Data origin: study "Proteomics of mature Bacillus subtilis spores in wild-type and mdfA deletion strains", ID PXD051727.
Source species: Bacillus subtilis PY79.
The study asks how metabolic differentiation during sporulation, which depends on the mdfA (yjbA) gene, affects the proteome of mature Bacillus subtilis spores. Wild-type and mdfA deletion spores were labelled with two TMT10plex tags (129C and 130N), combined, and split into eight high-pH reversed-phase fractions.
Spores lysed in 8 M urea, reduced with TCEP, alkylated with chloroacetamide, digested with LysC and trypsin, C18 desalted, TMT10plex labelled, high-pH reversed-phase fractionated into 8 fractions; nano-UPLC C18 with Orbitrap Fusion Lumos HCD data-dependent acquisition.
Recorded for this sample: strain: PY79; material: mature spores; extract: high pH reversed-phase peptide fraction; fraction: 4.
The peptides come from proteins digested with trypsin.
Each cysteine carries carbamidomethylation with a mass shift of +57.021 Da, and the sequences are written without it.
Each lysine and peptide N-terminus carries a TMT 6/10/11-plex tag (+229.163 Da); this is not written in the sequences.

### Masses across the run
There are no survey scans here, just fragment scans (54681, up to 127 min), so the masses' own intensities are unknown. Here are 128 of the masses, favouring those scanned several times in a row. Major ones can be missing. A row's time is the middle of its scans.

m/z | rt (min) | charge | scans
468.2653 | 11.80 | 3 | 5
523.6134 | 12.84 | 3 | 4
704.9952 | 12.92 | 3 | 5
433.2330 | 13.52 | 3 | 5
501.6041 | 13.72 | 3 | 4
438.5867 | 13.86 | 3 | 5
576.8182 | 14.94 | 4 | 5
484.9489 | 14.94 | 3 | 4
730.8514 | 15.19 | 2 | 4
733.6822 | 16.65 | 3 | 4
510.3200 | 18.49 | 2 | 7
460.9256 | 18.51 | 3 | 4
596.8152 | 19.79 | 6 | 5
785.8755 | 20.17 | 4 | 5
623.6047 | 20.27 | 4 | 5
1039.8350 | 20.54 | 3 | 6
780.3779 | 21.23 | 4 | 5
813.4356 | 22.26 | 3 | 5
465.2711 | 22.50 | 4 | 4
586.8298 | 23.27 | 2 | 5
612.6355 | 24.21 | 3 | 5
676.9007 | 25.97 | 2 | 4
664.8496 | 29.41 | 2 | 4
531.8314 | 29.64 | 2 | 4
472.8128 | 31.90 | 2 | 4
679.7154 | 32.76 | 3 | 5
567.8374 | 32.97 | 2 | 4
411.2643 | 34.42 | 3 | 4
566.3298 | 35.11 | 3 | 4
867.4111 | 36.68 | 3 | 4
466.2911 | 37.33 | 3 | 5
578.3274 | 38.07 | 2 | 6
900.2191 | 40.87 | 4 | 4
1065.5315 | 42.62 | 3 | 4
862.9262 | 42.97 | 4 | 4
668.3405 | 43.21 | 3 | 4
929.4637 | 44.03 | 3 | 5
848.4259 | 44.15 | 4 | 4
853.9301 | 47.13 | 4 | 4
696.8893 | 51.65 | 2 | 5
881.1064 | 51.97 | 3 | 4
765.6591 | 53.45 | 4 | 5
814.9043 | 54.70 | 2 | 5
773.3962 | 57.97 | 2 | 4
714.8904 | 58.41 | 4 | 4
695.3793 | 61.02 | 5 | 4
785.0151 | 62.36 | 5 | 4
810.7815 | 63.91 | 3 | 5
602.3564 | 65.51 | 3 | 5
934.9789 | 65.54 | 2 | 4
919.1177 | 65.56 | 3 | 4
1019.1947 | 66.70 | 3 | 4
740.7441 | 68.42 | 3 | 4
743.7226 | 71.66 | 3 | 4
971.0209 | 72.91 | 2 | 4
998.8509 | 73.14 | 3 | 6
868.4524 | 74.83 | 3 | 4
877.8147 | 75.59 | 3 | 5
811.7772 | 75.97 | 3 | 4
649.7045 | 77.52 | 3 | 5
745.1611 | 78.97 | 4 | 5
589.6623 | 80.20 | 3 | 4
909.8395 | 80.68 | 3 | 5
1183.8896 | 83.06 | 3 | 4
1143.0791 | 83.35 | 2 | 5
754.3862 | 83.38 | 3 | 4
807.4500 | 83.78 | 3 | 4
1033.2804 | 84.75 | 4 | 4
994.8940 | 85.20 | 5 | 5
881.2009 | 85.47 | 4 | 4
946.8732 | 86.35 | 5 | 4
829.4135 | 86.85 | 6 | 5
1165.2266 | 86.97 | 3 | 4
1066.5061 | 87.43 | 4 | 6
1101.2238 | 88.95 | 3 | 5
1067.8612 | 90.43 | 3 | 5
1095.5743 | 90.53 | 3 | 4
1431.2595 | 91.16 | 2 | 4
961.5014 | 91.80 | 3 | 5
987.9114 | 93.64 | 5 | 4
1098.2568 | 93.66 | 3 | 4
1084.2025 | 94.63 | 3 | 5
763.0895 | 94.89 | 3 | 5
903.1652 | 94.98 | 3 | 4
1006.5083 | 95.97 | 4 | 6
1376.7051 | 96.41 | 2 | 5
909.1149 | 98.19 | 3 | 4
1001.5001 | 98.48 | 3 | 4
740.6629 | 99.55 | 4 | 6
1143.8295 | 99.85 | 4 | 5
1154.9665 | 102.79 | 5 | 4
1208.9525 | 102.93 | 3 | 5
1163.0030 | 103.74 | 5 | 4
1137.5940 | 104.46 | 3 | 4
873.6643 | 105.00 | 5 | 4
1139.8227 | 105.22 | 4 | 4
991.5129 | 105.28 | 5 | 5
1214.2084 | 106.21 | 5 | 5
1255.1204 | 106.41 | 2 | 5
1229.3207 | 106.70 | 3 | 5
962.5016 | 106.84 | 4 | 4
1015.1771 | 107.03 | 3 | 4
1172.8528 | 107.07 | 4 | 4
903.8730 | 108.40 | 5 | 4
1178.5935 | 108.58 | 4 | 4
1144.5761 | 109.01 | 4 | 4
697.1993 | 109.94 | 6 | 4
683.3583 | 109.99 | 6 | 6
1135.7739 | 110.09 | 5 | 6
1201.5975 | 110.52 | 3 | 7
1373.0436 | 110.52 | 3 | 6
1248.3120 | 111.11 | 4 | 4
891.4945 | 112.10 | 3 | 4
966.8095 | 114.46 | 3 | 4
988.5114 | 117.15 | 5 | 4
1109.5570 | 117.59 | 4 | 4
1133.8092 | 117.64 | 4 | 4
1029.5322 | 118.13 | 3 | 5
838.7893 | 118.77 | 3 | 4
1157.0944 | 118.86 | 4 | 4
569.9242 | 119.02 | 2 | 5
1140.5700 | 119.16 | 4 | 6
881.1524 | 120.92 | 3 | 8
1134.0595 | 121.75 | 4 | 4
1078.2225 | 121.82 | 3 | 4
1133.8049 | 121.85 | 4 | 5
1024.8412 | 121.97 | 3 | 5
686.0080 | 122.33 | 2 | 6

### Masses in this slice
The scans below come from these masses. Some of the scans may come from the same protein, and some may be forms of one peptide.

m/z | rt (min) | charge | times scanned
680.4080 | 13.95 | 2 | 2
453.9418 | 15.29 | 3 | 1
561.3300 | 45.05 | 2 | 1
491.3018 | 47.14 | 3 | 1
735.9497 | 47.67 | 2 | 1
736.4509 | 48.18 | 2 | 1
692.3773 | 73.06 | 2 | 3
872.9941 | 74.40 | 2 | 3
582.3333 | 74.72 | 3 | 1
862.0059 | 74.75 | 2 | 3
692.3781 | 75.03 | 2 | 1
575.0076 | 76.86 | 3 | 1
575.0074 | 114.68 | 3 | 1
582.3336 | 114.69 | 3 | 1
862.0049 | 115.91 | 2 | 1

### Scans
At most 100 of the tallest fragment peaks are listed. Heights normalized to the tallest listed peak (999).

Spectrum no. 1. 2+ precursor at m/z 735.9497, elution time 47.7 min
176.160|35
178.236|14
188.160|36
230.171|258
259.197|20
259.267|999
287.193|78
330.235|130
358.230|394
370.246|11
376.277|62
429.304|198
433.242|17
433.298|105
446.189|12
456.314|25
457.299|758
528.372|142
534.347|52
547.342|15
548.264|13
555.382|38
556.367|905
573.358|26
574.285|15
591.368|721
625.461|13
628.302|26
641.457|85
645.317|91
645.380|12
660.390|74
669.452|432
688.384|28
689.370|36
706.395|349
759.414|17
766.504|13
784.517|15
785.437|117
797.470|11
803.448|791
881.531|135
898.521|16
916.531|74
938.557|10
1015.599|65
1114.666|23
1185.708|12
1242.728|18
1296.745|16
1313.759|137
Proposed sequence: GAVVLPNGTGK (prob. 90%)
From: Large ribosomal subunit protein uL1 (rplA, Q06797)
Fragment matches:
b4 556.367
b3 457.299
y4 591.368
b5 669.452
b2 358.230
tag ion 230.171
a3 429.304
a4 528.372
a2 330.235
y6-17 785.437
y2 433.298
a5 641.457
b1 287.193
y1 376.277
y3 534.347
y5-17 688.384
y4-18 573.358
a1 259.197
y7-17 898.521
b6 766.504

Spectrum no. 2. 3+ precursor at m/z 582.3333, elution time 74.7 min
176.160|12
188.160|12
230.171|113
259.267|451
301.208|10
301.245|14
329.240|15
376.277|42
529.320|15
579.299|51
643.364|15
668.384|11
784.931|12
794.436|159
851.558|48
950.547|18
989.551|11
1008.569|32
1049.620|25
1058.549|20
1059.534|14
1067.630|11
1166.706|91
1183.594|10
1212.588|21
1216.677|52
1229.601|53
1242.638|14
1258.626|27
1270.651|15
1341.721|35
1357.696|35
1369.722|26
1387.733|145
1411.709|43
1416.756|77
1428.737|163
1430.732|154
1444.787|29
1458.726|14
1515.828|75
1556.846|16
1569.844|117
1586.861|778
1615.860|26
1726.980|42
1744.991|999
Proposed sequence: AYDVSEAVALVK with a sodium ion in place of a proton (+21.982 Da) (unlocalised) (prob. 35%)
From: Large ribosomal subunit protein uL1 (rplA, Q06797), if the peptide is right
Fragment matches:
parent 1744.991
tag ion 230.171
y9 1166.706
b3 579.299
y1 376.277
a11 1341.721
y11 1444.787
b11 1369.722
y8-18 1049.620
b10 1270.651
y8 1067.630
b1 301.208

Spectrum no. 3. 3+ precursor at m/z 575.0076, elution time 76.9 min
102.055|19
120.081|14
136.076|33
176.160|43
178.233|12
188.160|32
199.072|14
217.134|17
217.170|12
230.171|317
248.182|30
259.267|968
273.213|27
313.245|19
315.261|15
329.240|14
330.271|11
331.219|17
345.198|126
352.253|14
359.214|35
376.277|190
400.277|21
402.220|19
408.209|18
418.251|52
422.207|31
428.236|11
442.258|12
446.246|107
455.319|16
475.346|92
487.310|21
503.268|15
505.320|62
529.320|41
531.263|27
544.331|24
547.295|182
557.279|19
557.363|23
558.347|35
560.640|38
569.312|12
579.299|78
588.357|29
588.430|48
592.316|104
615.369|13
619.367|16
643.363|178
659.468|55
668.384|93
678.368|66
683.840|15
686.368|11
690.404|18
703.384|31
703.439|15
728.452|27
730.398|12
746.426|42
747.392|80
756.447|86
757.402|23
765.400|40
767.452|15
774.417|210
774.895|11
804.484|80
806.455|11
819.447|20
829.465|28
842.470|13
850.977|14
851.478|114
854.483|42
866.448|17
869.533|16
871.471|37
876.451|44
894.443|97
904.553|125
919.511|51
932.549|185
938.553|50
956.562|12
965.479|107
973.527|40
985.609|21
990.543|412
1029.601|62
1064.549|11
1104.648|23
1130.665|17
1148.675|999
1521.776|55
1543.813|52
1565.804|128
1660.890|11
Proposed sequence: AYDVSEAVALVK (prob. 90%)
From: Large ribosomal subunit protein uL1 (rplA, Q06797)
Fragment matches:
tag ion 230.171
y1 376.277
b7 965.479
b6 894.443
y2 475.346
b5-18 747.392
b3 579.299
b4 678.368
y4 659.468
y3 588.430
b5 765.400
immonium Y 136.076
a1 273.213
immonium E 102.055
a6 866.448
b8 1064.549
Likely co-fragmented peptide: VAENLLSVYEK [z=3] - b2 400.277, y2 505.320, b3 529.320, b4 643.363, y3 668.384, b5 756.447, y4 767.452, y5 854.483, b6 869.533, b7 956.562

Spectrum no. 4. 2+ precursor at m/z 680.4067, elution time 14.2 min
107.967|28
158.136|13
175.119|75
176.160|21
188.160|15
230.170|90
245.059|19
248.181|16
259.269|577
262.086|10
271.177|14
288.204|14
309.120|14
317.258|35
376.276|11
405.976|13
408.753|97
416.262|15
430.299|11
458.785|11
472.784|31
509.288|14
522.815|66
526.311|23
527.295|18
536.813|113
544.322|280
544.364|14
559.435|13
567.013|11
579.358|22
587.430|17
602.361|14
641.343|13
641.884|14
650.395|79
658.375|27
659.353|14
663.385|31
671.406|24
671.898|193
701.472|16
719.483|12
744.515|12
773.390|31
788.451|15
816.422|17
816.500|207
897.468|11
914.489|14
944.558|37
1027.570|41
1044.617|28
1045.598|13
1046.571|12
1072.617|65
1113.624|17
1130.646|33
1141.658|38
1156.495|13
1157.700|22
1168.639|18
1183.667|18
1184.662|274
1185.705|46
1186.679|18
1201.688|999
Proposed sequence: KNDQQIR (prob. 99%)
From: Large ribosomal subunit protein uL1 (rplA, Q06797)
Fragment matches:
y4 544.322
b3 816.500
parent-17(2+) 671.898
b5(2+) 536.813
tag ion 230.170
y1 175.119
b5 1072.617
b6 1185.705
b4 944.558
b4(2+) 472.784
y6 773.390
a5 1044.617
parent-18(2+) 671.406
y4-18 526.311
a6 1157.700
y4-17 527.295
b1 587.430
b2 701.472
y3 416.262
y2-17 271.177
y2 288.204
y5 659.353
a1 559.435
y5-18 641.343

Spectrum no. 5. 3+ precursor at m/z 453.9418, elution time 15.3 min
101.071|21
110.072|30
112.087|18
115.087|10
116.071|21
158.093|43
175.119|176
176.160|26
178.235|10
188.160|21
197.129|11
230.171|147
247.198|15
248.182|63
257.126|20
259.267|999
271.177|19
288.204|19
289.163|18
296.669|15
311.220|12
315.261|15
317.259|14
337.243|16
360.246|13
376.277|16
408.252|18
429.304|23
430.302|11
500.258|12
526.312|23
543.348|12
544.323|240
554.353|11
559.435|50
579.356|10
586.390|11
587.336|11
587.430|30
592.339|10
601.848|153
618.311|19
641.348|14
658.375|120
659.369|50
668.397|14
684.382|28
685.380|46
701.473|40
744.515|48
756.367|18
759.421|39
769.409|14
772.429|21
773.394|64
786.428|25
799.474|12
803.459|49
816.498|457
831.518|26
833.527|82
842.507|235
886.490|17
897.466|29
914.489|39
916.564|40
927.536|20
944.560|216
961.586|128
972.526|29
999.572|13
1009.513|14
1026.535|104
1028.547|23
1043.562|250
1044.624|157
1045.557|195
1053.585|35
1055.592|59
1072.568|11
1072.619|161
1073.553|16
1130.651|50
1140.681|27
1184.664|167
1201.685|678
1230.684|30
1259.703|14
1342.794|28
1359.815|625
Same neutral mass as scan 4, in a different charge state. Recurring here: that scan's b2, b3, b4, b5, y1, y2, y4 and y6.
Proposed sequence: KNDQQIR (prob. 99%)
From: Large ribosomal subunit protein uL1 (rplA, Q06797)
Fragment matches:
parent 1359.815
b3 816.498
y4 544.323
b4 944.560
y1 175.119
b5 1072.619
a5 1044.624
tag ion 230.171
y6 773.394
b5-17 1055.592
a1 559.435
y1-17 158.093
a4 916.564
b2 701.473
b1 587.430
y4-18 526.312
immonium Q 101.071
b4-17 927.536
y2-17 271.177
y2 288.204
immonium R-17 112.087
y6-17 756.367
b3-17 799.474

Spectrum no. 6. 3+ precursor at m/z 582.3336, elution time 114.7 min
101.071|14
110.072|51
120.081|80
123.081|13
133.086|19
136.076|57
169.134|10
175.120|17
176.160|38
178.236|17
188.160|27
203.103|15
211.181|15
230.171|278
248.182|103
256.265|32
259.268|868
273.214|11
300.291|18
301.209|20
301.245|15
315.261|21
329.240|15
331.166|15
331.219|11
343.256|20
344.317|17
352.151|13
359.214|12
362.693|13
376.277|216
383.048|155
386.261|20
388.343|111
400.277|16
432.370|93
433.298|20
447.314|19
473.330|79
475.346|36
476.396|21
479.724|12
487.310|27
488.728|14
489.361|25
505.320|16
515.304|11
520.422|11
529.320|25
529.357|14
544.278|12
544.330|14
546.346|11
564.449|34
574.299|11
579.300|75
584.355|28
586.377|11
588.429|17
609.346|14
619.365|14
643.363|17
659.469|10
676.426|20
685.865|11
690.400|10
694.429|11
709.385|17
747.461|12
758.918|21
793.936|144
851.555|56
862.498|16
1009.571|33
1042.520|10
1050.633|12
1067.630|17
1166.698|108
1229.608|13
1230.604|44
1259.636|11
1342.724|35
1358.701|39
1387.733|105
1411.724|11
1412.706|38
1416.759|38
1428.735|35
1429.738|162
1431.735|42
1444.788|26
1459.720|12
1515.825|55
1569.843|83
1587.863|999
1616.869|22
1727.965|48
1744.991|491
Proposed sequence: AYDVSEAVALVK, carrying a sodium ion in place of a proton (+21.982 Da) at an undetermined site (prob. 40%)
From: Large ribosomal subunit protein uL1 (rplA, Q06797), if the peptide is right
Fragment matches:
parent 1744.991
tag ion 230.171
y1 376.277
y9 1166.698
b3 579.300
immonium Y 136.076
y2 475.346
y11 1444.788
b1 301.209
y8 1067.630
y3 588.429
a1 273.214
y4 659.469

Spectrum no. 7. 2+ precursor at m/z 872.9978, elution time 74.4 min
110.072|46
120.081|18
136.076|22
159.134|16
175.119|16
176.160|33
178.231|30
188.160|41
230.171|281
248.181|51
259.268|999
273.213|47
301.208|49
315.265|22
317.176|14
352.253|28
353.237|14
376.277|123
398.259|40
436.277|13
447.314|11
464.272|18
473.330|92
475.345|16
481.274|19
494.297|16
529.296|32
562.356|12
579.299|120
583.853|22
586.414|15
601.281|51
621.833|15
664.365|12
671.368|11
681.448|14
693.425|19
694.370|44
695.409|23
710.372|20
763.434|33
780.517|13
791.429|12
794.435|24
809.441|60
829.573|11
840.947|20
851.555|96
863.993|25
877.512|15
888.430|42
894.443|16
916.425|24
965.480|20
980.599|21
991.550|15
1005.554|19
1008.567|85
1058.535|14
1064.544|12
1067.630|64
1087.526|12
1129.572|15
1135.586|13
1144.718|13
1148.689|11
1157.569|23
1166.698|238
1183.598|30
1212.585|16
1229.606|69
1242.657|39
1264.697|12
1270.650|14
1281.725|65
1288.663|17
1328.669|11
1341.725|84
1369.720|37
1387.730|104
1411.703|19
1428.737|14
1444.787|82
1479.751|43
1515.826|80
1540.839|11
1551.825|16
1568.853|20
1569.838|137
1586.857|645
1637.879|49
Proposed sequence: no peptide assigned

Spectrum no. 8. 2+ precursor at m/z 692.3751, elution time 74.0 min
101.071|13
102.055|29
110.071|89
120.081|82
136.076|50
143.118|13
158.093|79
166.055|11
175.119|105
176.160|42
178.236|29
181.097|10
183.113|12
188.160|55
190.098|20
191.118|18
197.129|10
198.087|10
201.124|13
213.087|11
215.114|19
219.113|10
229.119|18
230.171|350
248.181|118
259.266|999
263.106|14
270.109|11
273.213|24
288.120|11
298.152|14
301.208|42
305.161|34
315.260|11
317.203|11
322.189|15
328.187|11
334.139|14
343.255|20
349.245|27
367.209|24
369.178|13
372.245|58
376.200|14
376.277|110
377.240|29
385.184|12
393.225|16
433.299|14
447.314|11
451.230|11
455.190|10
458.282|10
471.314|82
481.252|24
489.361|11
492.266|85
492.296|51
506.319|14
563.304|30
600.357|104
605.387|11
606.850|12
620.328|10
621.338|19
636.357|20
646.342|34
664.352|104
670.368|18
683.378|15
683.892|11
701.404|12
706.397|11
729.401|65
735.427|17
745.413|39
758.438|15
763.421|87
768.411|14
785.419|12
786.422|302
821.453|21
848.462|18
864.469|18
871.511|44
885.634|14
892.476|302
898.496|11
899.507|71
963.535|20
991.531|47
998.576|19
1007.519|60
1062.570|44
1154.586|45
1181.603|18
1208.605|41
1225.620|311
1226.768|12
Proposed sequence: FDATVEVAFR (prob. 99%)
From: Large ribosomal subunit protein uL1 (rplA, Q06797)
Fragment matches:
tag ion 230.171
y1 175.119
b4 664.352
b5 763.421
b2 492.266
immonium F 120.081
y1-17 158.093
y9 1007.519
y4 492.296
b7 991.531
b8 1062.570
b5-18 745.413
y2-17 305.161
b4-18 646.342
b3 563.304
immonium E 102.055
b1 377.240
a1 349.245
y7 821.453
a4 636.357
a7 963.535
y5 621.338
a5 735.427
y3 393.225
y2 322.189
parent-18(2+) 683.378
y3-17 376.200
int DAT 288.120
int DAT-18 270.109
int VEV 328.187

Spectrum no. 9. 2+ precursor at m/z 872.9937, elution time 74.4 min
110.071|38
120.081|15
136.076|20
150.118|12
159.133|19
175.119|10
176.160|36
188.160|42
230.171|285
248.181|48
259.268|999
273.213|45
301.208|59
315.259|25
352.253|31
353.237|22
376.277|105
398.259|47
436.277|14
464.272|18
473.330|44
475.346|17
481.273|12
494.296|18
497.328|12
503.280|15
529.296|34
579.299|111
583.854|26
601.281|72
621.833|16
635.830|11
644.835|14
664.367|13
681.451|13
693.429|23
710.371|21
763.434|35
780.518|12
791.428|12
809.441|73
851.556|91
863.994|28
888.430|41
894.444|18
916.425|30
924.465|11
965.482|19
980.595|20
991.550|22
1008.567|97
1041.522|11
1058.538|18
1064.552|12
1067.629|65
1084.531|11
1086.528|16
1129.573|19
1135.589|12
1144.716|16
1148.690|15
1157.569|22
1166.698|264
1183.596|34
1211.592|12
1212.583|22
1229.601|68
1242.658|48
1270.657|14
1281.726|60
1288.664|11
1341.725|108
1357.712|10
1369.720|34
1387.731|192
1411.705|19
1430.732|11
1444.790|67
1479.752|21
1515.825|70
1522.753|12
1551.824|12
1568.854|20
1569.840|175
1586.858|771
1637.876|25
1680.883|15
Proposed sequence: unidentified

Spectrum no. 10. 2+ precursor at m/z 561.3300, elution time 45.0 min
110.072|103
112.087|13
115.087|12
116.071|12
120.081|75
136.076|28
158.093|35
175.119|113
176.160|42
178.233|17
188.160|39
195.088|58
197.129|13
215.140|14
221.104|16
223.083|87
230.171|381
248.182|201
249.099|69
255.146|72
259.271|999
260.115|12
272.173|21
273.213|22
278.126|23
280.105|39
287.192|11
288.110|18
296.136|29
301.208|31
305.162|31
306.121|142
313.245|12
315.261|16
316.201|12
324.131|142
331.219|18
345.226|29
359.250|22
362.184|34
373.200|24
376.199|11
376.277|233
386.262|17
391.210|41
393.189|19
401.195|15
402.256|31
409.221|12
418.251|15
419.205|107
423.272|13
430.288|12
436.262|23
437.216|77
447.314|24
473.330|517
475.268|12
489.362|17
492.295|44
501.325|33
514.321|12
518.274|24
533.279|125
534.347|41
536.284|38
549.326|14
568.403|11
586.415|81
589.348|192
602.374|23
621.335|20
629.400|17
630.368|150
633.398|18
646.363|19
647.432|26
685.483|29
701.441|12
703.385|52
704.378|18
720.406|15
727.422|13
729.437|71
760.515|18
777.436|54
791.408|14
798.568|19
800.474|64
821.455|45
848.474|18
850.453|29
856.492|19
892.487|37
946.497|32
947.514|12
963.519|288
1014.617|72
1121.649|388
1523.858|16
Relative to scan 8, this peptide measures about 262.09 Da lighter. The peaks in common include scan 8's y1, y4, y5 and y7. Moved by the same mass: scan 8's b3 to 301.208 (b1 here), b4 to 402.256 (b2 here), b5 to 501.325 (b3 here), b7 to 729.437 (b5 here), b8 to 800.474 (b6 here).
Proposed sequence: ATVEVAFR (prob. 95%)
From: Large ribosomal subunit protein uL1 (rplA, Q06797)
Fragment matches:
a3 473.330
parent 1121.649
tag ion 230.171
b4 630.368
y1 175.119
immonium F 120.081
b5 729.437
b6 800.474
y6-17 703.385
y7 821.455
y4 492.295
y1-17 158.093
b3 501.325
b2 402.256
y2-17 305.162
b1 301.208
a4 602.374
a1 273.213
y5 621.335
y6 720.406
immonium R-17 112.087
a5 701.441
y4-17 475.268
y3-17 376.199

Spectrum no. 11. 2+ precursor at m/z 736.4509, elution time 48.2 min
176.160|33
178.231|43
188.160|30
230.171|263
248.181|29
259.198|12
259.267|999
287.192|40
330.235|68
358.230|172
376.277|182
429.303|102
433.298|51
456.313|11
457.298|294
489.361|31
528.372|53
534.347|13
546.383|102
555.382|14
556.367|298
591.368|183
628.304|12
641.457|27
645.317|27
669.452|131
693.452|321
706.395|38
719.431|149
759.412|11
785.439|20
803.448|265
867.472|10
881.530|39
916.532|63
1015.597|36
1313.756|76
Compared with scan 1, this peptide measures about 1.00 Da heavier. The peaks in common include that scan's b2, b3, b4, b5, y1, y2, y3 and y4.
Proposed sequence: GAVVLPN[+0.9840]GTGK (prob. 99%)
From: Large ribosomal subunit protein uL1 (rplA, Q06797)
Fragment matches:
b4 556.367
b3 457.298
y6 803.448
tag ion 230.171
y4 591.368
y1 376.277
b2 358.230
b5 669.452
a3 429.303
a2 330.235
y7 916.532
a4 528.372
y2 433.298
b1 287.192
b7 881.530
y5 706.395
y8 1015.597
a5 641.457
y6-18 785.439
y3 534.347
a1 259.198

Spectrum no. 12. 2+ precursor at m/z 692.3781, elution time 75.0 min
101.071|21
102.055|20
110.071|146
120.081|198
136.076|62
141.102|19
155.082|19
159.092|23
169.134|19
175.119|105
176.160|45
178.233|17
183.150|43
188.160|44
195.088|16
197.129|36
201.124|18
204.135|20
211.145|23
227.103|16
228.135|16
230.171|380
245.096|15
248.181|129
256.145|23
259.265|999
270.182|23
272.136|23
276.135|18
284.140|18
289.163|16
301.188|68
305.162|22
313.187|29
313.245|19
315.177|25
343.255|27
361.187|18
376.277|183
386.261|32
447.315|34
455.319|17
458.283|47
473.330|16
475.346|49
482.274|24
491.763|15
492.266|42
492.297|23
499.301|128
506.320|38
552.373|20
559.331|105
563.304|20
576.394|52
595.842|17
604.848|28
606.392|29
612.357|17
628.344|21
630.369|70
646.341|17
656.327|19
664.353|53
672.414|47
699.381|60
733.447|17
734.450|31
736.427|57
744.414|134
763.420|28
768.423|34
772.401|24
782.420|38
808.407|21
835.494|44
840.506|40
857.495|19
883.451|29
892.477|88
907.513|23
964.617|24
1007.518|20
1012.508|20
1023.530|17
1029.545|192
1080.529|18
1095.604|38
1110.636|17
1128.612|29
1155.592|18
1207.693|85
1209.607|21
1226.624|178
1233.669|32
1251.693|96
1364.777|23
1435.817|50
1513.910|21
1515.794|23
Same precursor as scan 8. The peaks in common include scan 8's b2, b3, b4, b5, y1, y4 and y9.
Proposed sequence: FDATVEVAFR (prob. 90%)
From: Large ribosomal subunit protein uL1 (rplA, Q06797)
Fragment matches:
tag ion 230.171
immonium F 120.081
y1 175.119
b4 664.353
b2 492.266
b5 763.420
y4 492.297
y2-17 305.162
immonium E 102.055
y9 1007.518
b3 563.304
b4-18 646.341

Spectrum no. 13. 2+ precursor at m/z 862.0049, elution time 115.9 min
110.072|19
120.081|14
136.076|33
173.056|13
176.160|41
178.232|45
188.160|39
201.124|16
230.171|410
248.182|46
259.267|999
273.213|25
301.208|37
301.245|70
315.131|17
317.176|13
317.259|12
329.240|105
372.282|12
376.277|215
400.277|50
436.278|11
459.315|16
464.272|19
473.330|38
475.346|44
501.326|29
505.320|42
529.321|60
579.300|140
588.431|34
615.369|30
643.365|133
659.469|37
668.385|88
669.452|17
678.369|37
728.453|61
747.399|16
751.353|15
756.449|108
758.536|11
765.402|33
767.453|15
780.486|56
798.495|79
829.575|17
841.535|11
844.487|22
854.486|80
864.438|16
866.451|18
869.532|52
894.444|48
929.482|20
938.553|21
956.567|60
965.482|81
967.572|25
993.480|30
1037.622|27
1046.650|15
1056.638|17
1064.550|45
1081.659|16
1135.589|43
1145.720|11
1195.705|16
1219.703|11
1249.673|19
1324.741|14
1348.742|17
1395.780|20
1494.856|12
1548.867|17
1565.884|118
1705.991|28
The same neutral mass as scan 3, in a different charge state, but 39 min later. The peaks in common include scan 3's b5, b6, b7, b8, y1, y2, y3 and y4.
Proposed sequence: AYDVSEAVALVK (prob. 99%)
From: Large ribosomal subunit protein uL1 (rplA, Q06797)
Fragment matches:
tag ion 230.171
y1 376.277
b3 579.300
b7 965.482
b6 894.444
b8 1064.550
y2 475.346
b9 1135.589
b1 301.208
y4 659.469
b4 678.369
y3 588.431
immonium Y 136.076
b5 765.402
a1 273.213
b2 464.272
a6 866.451
y6 829.575
y5 758.536
a2 436.278
Likely co-fragmented peptide: VAENLLSVYEK [z=2] - b2 400.277, y2 505.320, b3 529.321, b4 643.365, y3 668.385, b5 756.449, y4 767.453, y5 854.486, b6 869.532, b7 956.567, y6 967.572

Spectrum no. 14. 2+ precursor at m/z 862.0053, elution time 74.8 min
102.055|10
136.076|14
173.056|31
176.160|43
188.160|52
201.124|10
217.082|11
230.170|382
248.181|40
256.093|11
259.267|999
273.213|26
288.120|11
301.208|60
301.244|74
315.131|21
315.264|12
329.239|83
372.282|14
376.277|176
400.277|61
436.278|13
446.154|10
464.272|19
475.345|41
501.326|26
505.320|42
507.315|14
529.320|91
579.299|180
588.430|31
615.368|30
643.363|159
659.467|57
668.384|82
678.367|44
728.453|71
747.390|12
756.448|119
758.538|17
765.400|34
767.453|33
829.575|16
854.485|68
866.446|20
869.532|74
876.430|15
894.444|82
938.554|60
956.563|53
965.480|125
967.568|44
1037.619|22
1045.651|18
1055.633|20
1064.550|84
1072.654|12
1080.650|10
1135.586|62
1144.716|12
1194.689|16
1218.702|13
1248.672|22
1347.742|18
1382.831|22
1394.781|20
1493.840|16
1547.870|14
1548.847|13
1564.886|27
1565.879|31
The same precursor as scan 13, but 41 min earlier. Shared peaks include that scan's b8, b9, y1, y2, y3, y4, y5 and y6.
Proposed sequence: AYDVSEAVALVK (prob. 99%)
From: Large ribosomal subunit protein uL1 (rplA, Q06797)
Fragment matches:
tag ion 230.170
b3 579.299
y1 376.277
b7 965.480
b8 1064.550
b6 894.444
b9 1135.586
b1 301.208
y4 659.467
b4 678.367
y2 475.345
b5 765.400
y3 588.430
a1 273.213
b10 1248.672
a6 866.446
b2 464.272
b11 1347.742
y8 1045.651
y5 758.538
y6 829.575
b6-18 876.430
immonium Y 136.076
a2 436.278
y9 1144.716
b5-18 747.390
int SEA 288.120
immonium E 102.055

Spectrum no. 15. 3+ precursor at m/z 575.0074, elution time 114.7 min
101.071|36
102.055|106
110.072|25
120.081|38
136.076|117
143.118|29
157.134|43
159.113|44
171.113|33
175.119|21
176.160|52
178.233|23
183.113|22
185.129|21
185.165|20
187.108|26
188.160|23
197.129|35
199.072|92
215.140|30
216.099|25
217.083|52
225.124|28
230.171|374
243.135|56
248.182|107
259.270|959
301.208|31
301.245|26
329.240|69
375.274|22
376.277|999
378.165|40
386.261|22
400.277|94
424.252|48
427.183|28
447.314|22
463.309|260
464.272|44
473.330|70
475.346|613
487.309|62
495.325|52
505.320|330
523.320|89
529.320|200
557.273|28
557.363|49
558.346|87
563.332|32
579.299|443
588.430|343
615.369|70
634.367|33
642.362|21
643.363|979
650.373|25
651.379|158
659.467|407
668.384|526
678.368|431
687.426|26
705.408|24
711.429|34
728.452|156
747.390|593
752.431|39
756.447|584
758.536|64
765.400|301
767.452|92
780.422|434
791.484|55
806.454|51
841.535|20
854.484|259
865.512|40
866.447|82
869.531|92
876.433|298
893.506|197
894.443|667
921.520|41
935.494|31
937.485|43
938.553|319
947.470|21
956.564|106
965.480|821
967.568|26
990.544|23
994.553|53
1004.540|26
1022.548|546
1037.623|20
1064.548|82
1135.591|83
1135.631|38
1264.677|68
Same precursor as scan 3, but 38 min later. The peaks in common include scan 3's b5, b6, b7, b8, y1, y2, y3 and y4.
Proposed sequence: AYDVSEAVALVK (prob. 99%)
From: Large ribosomal subunit protein uL1 (rplA, Q06797)
Fragment matches:
y1 376.277
b7 965.480
b6 894.443
y2 475.346
b5-18 747.390
b3 579.299
b4 678.368
y4 659.467
tag ion 230.171
y3 588.430
b5 765.400
b6-18 876.433
immonium Y 136.076
immonium E 102.055
int SE-18 199.072
b9 1135.591
a6 866.447
b8 1064.548
y5 758.536
int SE 217.083
b2 464.272
int VS-28 159.113
a7 937.485
int AL-28 157.134
int YDV 378.165
int AV 171.113
b1 301.208
int AV-28 143.118
int VS 187.108
a4 650.373
int AL 185.129
b7-18 947.470

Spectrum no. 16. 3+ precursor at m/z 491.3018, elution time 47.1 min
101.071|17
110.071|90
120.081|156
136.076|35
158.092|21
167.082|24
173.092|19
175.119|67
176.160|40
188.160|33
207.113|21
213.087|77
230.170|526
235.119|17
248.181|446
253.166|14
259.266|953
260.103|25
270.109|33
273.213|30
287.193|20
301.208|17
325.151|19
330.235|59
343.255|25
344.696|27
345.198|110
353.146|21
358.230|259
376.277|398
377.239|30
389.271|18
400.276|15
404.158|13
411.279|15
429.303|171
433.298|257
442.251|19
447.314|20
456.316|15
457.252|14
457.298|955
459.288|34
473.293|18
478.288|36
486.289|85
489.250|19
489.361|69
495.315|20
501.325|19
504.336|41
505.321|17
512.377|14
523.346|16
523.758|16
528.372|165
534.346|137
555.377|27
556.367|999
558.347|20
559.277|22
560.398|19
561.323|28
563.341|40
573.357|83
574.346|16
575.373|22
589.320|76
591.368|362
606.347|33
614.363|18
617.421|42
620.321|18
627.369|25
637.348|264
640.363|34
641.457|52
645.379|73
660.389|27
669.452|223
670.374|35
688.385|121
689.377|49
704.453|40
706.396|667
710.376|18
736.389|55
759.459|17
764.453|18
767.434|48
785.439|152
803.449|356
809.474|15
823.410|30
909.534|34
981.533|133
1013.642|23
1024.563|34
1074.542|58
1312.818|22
Same neutral mass as scan 11, at another charge. Shared peaks include that scan's b4, b5, y1, y2, y3, y4, y5 and y6.
Proposed sequence: GAVVLPN[+0.9840]GTGK (prob. 90%)
From: Large ribosomal subunit protein uL1 (rplA, Q06797)
Fragment matches:
b4 556.367
b3 457.298
y5 706.396
tag ion 230.170
y1 376.277
y4 591.368
y6 803.449
b2 358.230
y2 433.298
b5 669.452
a3 429.303
a4 528.372
y6-18 785.439
y3 534.346
y5-18 688.385
y4-18 573.357
int PN[+0.9840] 213.087
a2 330.235
a5 641.457
int PN[+0.9840]G 270.109
y5-18(2+) 344.696
b1 287.193
y4-17 574.346

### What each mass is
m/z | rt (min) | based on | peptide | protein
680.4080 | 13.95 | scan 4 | KNDQQIR | rplA
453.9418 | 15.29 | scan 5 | KNDQQIR | rplA
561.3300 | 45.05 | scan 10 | ATVEVAFR | rplA
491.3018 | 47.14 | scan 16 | GAVVLPN[+0.9840]GTGK | rplA
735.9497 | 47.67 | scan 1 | GAVVLPNGTGK | rplA
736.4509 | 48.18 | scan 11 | GAVVLPN[+0.9840]GTGK | rplA
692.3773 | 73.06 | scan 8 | FDATVEVAFR | rplA
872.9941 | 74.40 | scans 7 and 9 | not assigned | -
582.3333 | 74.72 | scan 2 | AYDVSEAVALVK with a sodium ion in place of a proton (+21.982 Da); the site is not settled (only a guess) | rplA, if the peptide is right
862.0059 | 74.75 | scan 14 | AYDVSEAVALVK | rplA
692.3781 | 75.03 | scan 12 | FDATVEVAFR | rplA
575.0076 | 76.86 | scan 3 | AYDVSEAVALVK | rplA
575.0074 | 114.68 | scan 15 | AYDVSEAVALVK | rplA
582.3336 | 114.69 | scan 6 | AYDVSEAVALVK + a sodium ion in place of a proton (+21.982 Da) (site open) (only a guess) | rplA, if the peptide is right
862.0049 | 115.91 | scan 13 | AYDVSEAVALVK | rplA

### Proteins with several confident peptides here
- Scans 1, 3, 4, 5, 8, 10, 11, 12, 13, 14, 15 and 16: 5 peptides of Large ribosomal subunit protein uL1 (rplA, Q06797). These scans cover residues 20-31, 38-47 and 54-71 of its 232 residues. Scans 2 and 6 may belong here too.